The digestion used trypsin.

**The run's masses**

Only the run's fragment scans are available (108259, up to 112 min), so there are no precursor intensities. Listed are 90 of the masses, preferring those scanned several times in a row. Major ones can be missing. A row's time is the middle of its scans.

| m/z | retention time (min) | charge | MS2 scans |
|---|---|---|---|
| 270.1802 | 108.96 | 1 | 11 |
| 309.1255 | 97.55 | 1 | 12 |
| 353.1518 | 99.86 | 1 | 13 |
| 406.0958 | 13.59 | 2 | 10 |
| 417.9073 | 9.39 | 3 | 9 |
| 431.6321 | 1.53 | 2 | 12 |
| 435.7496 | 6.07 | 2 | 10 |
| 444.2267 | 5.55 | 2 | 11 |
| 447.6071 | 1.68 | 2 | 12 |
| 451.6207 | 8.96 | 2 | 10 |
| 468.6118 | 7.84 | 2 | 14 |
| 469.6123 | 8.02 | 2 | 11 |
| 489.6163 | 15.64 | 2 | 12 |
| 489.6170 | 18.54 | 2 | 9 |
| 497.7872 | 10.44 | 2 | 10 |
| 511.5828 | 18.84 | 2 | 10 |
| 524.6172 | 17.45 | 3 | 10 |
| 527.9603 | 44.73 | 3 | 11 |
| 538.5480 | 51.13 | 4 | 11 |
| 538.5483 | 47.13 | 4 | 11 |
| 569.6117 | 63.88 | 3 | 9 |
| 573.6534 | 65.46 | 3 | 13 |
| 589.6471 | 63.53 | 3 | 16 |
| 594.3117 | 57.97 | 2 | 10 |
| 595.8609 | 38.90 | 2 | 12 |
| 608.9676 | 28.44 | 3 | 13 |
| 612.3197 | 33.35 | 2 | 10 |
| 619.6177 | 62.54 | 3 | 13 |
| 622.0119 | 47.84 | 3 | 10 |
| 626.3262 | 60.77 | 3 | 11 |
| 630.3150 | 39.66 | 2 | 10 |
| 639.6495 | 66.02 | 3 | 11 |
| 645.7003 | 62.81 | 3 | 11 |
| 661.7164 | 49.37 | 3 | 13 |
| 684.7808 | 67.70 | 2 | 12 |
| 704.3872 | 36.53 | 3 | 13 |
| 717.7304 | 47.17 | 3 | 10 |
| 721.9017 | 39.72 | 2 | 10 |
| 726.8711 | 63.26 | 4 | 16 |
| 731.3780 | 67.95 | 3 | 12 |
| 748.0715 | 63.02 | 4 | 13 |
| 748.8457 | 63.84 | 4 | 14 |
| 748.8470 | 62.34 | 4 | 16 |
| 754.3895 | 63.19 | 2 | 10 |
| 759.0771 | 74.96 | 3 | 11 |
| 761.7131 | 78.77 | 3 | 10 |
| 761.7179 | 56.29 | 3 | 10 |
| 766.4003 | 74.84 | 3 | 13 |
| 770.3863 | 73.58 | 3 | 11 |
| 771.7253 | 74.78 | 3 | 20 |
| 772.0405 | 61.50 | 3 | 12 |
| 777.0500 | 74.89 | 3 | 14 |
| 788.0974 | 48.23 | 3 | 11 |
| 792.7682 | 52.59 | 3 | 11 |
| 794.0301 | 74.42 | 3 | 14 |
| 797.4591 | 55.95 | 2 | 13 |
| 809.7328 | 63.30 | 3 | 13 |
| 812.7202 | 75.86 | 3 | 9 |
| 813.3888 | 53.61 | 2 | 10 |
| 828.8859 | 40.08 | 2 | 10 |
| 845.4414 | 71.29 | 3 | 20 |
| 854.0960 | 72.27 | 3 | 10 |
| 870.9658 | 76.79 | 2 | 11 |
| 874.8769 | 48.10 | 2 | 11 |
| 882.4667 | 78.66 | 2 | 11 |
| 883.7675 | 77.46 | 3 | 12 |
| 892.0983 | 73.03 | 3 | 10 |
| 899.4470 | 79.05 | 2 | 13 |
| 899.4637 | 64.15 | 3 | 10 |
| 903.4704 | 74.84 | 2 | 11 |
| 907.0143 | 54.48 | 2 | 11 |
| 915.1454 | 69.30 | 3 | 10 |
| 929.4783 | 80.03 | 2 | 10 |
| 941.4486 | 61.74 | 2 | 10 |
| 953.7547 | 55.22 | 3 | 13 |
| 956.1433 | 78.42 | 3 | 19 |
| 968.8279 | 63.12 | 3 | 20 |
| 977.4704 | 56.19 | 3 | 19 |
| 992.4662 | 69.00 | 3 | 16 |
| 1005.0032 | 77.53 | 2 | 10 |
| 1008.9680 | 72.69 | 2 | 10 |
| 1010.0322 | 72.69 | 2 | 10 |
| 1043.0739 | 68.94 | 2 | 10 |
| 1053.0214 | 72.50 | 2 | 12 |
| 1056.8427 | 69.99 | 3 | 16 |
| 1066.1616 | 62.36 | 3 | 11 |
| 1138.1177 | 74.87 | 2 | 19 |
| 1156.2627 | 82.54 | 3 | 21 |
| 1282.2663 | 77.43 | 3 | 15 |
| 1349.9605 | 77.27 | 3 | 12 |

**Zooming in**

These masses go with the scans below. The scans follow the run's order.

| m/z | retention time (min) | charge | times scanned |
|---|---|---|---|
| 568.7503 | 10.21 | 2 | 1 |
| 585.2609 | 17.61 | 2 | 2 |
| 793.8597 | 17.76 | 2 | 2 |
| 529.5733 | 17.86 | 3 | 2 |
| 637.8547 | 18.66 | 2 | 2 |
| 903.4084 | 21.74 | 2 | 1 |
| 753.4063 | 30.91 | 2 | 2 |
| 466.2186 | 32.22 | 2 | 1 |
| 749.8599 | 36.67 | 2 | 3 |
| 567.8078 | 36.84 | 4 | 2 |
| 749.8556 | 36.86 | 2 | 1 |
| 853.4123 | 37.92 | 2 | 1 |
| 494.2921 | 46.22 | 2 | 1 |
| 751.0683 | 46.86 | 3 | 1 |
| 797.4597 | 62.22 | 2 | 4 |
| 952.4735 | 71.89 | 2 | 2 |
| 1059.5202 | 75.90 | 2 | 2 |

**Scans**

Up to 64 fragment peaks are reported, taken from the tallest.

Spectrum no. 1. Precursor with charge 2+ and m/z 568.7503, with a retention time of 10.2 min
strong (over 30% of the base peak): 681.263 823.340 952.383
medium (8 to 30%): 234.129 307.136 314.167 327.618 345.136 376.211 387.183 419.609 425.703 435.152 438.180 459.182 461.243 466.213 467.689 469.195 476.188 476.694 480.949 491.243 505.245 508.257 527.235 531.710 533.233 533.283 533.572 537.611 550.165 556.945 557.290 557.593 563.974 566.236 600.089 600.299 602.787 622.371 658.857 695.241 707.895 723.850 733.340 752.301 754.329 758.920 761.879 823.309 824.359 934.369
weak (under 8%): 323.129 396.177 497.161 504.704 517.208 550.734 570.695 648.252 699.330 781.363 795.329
Top candidate: AIEAADQMC(+57.02)K
Confidence: 99%
Interpreted peaks: {"y8": 952.383, "y7": 823.340, "y5": 681.263, "b3": 314.167, "y8-H2O": 934.369, "y8++": 476.694, "y4": 566.236, "y6": 752.301, "y3": 438.180, "y9++": 533.233, "y2": 307.136, "y8-H2O++": 467.689, "b7": 699.330}

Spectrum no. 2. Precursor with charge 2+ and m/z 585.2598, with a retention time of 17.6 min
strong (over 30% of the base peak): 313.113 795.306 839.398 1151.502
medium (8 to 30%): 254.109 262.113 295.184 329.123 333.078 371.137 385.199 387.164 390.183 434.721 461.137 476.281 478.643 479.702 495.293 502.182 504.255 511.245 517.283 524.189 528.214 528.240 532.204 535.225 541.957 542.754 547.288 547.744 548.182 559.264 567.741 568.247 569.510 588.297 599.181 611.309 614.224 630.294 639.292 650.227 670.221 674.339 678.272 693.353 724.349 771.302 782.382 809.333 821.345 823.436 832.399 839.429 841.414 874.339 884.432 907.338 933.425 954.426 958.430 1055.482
Top candidate: GGTDGC(+57.02)QLSFK
Confidence: 85%
Interpreted peaks: {"y7": 839.398, "b4-H2O": 313.113, "y9++": 528.240, "b6": 548.182, "y9": 1055.482, "y10-H2O++": 547.744, "y6": 782.382, "y8": 954.426, "y4-H2O": 476.281, "b8-H2O": 771.302}

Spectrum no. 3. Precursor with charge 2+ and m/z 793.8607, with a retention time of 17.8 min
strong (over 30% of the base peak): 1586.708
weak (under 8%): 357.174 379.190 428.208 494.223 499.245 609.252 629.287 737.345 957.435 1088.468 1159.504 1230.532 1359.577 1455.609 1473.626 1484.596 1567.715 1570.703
Top candidate: INEAAMGYKDDMTK
Confidence: 99%
Interpreted peaks: {"precursor": 1586.708, "y13": 1473.626, "y8": 957.435, "y12": 1359.577, "b3": 357.174, "b4": 428.208, "y5": 609.252, "y9": 1088.468, "y10": 1159.504, "b5": 499.245, "y6": 737.345, "y11": 1230.532, "y4": 494.223, "y13-H2O": 1455.609}

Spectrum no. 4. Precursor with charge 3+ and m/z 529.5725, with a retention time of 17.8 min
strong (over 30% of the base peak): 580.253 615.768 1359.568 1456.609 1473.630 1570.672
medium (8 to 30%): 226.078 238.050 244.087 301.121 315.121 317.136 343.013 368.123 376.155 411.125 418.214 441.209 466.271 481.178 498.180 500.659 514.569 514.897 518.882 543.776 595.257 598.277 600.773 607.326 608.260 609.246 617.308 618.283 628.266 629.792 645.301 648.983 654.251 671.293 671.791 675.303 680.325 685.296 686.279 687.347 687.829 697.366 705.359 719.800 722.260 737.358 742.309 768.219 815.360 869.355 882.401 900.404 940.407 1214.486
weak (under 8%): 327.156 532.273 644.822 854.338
The same neutral mass as scan 3, at another charge and at about the same time. Recurring here: that scan's y5, y6, y12 and y13.
Top candidate: INEAAMGYKDDMTK
Confidence: 99%
Interpreted peaks: {"y13": 1473.630, "y11++": 615.768, "y12": 1359.568, "y13-NH3": 1456.609, "y10++": 580.253, "y12-NH3++": 671.791, "y6": 737.358, "y12-H2O++": 671.293, "y5": 609.246, "y7": 900.404, "y7-H2O": 882.401, "y8-NH3": 940.407}

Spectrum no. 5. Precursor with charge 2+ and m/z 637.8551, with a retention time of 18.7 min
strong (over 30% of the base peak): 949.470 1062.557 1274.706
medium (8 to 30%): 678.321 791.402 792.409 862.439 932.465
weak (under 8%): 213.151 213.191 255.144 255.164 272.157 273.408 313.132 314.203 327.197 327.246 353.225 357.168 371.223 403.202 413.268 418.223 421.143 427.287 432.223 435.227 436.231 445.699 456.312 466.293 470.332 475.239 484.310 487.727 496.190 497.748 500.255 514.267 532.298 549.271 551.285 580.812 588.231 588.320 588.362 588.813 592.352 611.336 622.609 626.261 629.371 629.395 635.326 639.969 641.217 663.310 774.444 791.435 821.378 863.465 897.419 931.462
Top candidate: VLISAIENC(+57.02)KK
Confidence: 99%
Interpreted peaks: {"precursor": 1274.706, "y8": 949.470, "y9": 1062.557, "y7": 862.439, "y5": 678.321, "y6": 791.402, "b5": 484.310, "y4": 549.271, "y8++": 475.239, "y10++": 588.320, "b4": 413.268, "LIS internal": 314.203, "y8-H2O": 931.462, "a5": 456.312, "ISA internal": 272.157}

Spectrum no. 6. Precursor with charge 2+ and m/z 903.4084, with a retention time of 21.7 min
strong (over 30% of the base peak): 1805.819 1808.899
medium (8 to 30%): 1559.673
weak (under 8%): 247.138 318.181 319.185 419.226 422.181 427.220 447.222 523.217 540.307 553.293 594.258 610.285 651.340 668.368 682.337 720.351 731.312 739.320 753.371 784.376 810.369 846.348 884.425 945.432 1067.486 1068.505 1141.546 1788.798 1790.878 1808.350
Top candidate: FVAEYEANEAEYDKK
Confidence: 90%
Interpreted peaks: {"precursor": 1805.819, "y13": 1559.673, "y5": 682.337, "b2": 247.138, "y4": 553.293, "b5": 610.285, "y6": 753.371, "y9": 1067.486, "b4": 447.222, "a4": 419.226, "b3": 318.181, "b6": 739.320, "b7": 810.369}

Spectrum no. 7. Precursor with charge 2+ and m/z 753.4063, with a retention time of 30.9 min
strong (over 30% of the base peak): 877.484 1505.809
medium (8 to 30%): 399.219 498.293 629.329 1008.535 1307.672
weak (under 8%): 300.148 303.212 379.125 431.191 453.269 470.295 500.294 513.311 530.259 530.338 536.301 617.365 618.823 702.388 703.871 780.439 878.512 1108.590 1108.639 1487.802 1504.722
Top candidate: AVAE(+14.02)LMPYSGGLKR
Confidence: 35%
Interpreted peaks: {"precursor": 1505.809, "y8": 877.484, "y9": 1008.535, "b5": 498.293, "b6": 629.329, "a5": 470.295, "y5": 530.338, "y7": 780.439, "y5-NH3": 513.311, "y6": 617.365, "y2": 303.212}

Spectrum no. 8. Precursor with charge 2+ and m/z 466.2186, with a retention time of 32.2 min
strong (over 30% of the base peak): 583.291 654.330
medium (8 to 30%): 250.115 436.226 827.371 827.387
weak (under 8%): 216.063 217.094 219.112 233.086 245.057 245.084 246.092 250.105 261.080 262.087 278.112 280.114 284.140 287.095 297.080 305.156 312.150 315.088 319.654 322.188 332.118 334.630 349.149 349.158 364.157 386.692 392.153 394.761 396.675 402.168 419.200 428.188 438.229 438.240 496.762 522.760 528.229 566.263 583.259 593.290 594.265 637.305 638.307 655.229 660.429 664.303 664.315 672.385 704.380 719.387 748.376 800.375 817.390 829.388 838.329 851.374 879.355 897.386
Top candidate: NYAFNFR
Confidence: 99%
Interpreted peaks: {"y5": 654.330, "y4": 583.291, "y3": 436.226, "a2": 250.115, "y2": 322.188, "y6": 817.390, "y4-NH3": 566.263, "y5-NH3": 637.305, "y3-NH3": 419.200, "y6-NH3": 800.375, "y2-NH3": 305.156, "b3": 349.149, "AF internal": 219.112, "b2": 278.112, "b3-NH3": 332.118, "b2-NH3": 261.080}

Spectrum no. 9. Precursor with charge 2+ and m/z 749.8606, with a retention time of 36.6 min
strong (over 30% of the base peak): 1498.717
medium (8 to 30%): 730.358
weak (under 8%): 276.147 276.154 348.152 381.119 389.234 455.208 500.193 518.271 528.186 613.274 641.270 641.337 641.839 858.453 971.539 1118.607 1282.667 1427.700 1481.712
Top candidate: GC(+57.02)YFLKPDELEK
Confidence: 99%
Interpreted peaks: {"precursor": 1498.717, "y6": 730.358, "y7": 858.453, "b3": 381.119, "b5": 641.270, "y8": 971.539, "a5": 613.274, "b4": 528.186, "y2": 276.154, "y3": 389.234, "PDEL internal": 455.208, "y4": 518.271, "y9": 1118.607, "y10++ M+1": 641.839, "y10++": 641.337, "a4": 500.193}

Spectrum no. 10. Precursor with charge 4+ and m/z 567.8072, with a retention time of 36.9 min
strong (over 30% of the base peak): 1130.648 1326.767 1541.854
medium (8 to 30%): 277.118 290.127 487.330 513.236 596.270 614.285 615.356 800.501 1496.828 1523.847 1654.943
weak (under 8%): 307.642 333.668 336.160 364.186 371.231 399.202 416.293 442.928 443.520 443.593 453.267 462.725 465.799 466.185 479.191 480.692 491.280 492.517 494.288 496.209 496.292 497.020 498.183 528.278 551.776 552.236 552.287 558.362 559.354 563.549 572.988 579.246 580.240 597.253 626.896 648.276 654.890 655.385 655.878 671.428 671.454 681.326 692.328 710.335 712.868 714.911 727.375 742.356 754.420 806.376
Top candidate: QGVNNTINTPVSDKELAALKR
Confidence: 99%
Interpreted peaks: {"y12": 1326.767, "y14": 1541.854, "y10": 1130.648, "b6": 614.285, "y14-H2O": 1523.847, "b6-H2O": 596.270, "y4": 487.330, "y15": 1654.943, "y7": 800.501, "b5": 513.236, "y11++": 615.356, "y6": 671.454, "y12+++": 442.928, "b6-NH3": 597.253, "b7": 727.375, "y12-NH3++": 655.385, "y12-H2O++": 654.890, "b7-NH3": 710.335, "b5-NH3": 496.209, "b4": 399.202, "y5": 558.362, "y3": 416.293, "precursor-NH3++++": 563.549}

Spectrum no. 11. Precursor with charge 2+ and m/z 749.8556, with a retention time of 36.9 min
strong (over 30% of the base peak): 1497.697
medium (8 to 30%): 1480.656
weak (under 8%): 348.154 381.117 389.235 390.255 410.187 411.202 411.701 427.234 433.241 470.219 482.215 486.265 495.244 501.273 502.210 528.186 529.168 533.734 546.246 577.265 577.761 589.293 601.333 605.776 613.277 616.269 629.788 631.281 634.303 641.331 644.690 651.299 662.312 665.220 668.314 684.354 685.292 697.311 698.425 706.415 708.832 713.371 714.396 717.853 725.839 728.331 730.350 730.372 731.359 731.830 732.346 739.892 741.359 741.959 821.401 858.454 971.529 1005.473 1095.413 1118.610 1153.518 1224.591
Same precursor as scan 9 and at about the same time. Recurring here: that scan's b3, b4, y3, y6, y7, y8, y9 and y10++.
Top candidate: GC(+57.02)YFLKPDELEK
Confidence: 99%
Interpreted peaks: {"y7": 858.454, "y3": 389.235, "b3": 381.117, "y9": 1118.610, "y10++": 641.331, "b4": 528.186, "y6": 730.372, "y8": 971.529, "y8++": 486.265, "b8-H2O++": 482.215, "y5-NH3": 616.269, "precursor-NH3++": 741.359}

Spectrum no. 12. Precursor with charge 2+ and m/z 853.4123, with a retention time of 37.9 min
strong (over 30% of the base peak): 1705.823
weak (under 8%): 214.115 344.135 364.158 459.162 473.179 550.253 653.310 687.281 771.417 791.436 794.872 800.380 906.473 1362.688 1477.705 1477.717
Top candidate: VEDEVDLDKISVGC(+57.02)K
Confidence: 90%
Interpreted peaks: {"precursor": 1705.823, "y13": 1477.717, "b4": 473.179, "y12": 1362.688, "y8": 906.473, "y7": 791.436, "b6": 687.281, "y14-H2O++": 794.872, "b7": 800.380}

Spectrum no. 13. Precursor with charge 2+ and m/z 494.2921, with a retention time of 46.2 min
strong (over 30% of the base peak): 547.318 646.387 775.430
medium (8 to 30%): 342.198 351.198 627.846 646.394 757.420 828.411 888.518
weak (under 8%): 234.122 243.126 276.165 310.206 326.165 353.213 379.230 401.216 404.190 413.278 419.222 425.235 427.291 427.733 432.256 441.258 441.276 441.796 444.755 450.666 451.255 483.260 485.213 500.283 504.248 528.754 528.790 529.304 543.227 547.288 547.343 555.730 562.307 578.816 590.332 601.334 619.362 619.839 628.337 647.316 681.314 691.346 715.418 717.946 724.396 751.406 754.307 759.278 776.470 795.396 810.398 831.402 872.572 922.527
Top candidate: VIEVPVGFK
Confidence: 70%
Lower-ranked matches: LVEVPVGFK 25%
Interpreted peaks for the leading candidate: {"y7": 775.430, "y5": 547.318, "y8": 888.518, "y7-H2O": 757.420, "b3": 342.198, "y6": 646.394, "y3": 351.198, "y8++": 444.755, "PVGF internal": 401.216, "EVPV internal": 425.235, "y4-H2O": 432.256, "VPVG internal": 353.213, "b4": 441.276}

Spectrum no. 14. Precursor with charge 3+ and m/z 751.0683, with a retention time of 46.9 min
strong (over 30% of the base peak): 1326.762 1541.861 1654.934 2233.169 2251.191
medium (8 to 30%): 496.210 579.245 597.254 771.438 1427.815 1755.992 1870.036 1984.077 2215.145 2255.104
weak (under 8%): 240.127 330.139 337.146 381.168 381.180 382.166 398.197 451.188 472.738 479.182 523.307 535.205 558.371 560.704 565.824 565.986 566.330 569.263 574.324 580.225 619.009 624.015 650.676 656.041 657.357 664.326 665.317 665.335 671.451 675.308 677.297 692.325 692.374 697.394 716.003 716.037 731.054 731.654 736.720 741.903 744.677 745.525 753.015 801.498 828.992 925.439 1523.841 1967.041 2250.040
Against scan 10, the neutral mass is about 17.02 Da lighter. Shared peaks include scan 10's y5, y6, y12, y14 and y15. Shifted by that mass: scan 10's b5 to 496.210, b6 to 597.254.
Top candidate: (-17.03)-QGVNNTINTPVSDKELAALKR
Confidence: 99%
Interpreted peaks: {"precursor": 2251.191, "y14": 1541.861, "y12": 1326.762, "y15": 1654.934, "b6": 597.254, "y16": 1755.992, "b6-H2O": 579.245, "y13": 1427.815, "y17": 1870.036, "b5": 496.210, "y18": 1984.077, "y14++": 771.438, "b7-H2O": 692.325, "y14-H2O": 1523.841, "b5-NH3": 479.182, "b4": 382.166, "y18-NH3": 1967.041, "y10++ M+1": 566.330, "b6-NH3": 580.225, "y10++": 565.824, "y6": 671.451, "b9": 925.439, "y5": 558.371, "a6": 569.263, "NNT internal": 330.139}

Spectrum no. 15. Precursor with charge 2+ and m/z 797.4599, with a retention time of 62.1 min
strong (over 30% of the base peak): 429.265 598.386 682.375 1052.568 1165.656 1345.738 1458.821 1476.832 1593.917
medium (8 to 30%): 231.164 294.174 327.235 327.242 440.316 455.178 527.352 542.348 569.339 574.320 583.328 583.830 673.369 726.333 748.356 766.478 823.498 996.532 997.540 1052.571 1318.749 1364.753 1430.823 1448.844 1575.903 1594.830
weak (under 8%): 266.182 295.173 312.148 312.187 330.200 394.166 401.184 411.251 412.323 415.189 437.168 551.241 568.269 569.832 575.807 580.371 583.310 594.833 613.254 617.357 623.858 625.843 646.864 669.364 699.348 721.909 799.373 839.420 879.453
Top candidate: KVVISAPAGNDLPTIV
Confidence: 99%
Interpreted peaks: {"y4": 429.265, "b6": 598.386, "b14-H2O": 1345.738, "b14++": 682.375, "precursor": 1593.917, "b12": 1165.656, "b15-H2O": 1458.821, "b15": 1476.832, "b14-H2O++": 673.369, "a15": 1448.844, "b4": 440.316, "b5": 527.352, "y10 M+1": 997.540, "b3": 327.242, "b9": 823.498, "y10": 996.532, "y2": 231.164, "b8": 766.478, "b12-H2O++": 574.320, "b12++ M+1": 583.830, "b11": 1052.571, "y5": 542.348, "b12++": 583.328, "LPT internal": 312.187, "a4": 412.323, "y4-H2O": 411.251, "PAGNDL internal": 568.269, "b6-H2O": 580.371}

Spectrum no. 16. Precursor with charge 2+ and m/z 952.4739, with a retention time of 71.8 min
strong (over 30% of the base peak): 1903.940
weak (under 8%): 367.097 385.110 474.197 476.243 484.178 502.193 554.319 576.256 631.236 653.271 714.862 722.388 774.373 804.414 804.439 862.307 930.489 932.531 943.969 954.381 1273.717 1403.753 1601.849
Top candidate: C(+39.99)GTTVEPMIKPQWFVK
Confidence: 35%
Interpreted peaks: {"precursor": 1903.940, "y10": 1273.717, "b5": 502.193, "b5-H2O": 484.178, "b6": 631.236, "y7": 932.531, "b4-H2O": 385.110, "precursor-NH3++": 943.969, "y6": 804.439, "a5": 474.197}

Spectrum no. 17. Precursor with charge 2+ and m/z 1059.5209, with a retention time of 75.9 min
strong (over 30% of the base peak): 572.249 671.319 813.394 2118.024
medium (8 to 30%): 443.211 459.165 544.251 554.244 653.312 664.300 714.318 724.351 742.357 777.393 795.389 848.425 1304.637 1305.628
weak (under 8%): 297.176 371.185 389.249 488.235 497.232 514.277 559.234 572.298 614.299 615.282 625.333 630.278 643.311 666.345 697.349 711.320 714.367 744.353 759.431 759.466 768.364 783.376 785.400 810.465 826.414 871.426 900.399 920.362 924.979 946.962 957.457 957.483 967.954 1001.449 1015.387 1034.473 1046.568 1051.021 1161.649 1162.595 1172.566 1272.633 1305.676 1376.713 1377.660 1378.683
Top candidate: EVDDLVAAGSDVVALDC(+57.02)TLR
Confidence: 99%
Interpreted peaks: {"precursor": 2118.024, "b6": 671.319, "b8": 813.394, "b5": 572.249, "y7": 848.425, "y5": 664.300, "b7": 742.357, "b8-H2O": 795.389, "VDDL internal": 443.211, "b4": 459.165, "y6": 777.393, "y14++": 724.351, "y12": 1305.628, "b5-H2O": 554.244, "b6-H2O": 653.312, "y3": 389.249, "y9": 1046.568, "precursor-NH3++": 1051.021, "b10": 957.457, "y10-H2O++": 572.298, "a7": 714.367, "a8": 785.400}

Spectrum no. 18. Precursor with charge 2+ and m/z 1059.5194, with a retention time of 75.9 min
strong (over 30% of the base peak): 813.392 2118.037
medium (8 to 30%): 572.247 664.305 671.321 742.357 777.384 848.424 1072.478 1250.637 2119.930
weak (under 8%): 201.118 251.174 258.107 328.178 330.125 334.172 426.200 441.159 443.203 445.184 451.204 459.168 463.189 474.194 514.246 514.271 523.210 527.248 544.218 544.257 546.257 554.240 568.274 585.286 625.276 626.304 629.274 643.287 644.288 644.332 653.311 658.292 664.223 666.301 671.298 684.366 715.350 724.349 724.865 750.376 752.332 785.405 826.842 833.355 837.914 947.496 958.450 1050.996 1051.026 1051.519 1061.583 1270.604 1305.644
The same precursor as scan 17 and at about the same time. Shared peaks include scan 17's b5, b6, b7, b8, y5, y6, y7 and y12.
Top candidate: EVDDLVAAGSDVVALDC(+57.02)TLR
Confidence: 99%
Interpreted peaks: {"precursor": 2118.037, "b8": 813.392, "b5": 572.247, "y7": 848.424, "b6": 671.321, "y5": 664.305, "y6": 777.384, "b7": 742.357, "b11": 1072.478, "b4": 459.168, "a5": 544.257, "b6-H2O": 653.311, "b4-H2O": 441.159, "y8": 947.496, "b7-H2O": 724.349, "b13": 1270.604, "y12": 1305.644, "b5-H2O": 554.240, "y14-H2O++": 715.350, "VDD internal": 330.125, "a8": 785.405, "a2": 201.118, "precursor-NH3++": 1050.996}

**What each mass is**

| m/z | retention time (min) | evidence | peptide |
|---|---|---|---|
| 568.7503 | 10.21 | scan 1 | AIEAADQMC(+57.02)K |
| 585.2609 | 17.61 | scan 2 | GGTDGC(+57.02)QLSFK |
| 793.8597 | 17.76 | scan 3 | INEAAMGYKDDMTK |
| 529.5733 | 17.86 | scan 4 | INEAAMGYKDDMTK |
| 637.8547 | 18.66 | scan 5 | VLISAIENC(+57.02)KK |
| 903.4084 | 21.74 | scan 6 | FVAEYEANEAEYDKK |
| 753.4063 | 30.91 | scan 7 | AVAE(+14.02)LMPYSGGLKR (only a guess) |
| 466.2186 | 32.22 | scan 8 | NYAFNFR |
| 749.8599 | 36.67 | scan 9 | GC(+57.02)YFLKPDELEK |
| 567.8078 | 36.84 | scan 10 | QGVNNTINTPVSDKELAALKR |
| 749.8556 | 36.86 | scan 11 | GC(+57.02)YFLKPDELEK |
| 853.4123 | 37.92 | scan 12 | VEDEVDLDKISVGC(+57.02)K |
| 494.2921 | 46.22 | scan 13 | VIEVPVGFK (uncertain) |
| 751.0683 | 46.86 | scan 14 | (-17.03)-QGVNNTINTPVSDKELAALKR |
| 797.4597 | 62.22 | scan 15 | KVVISAPAGNDLPTIV |
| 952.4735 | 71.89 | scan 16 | C(+39.99)GTTVEPMIKPQWFVK (only a guess) |
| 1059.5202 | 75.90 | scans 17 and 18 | EVDDLVAAGSDVVALDC(+57.02)TLR |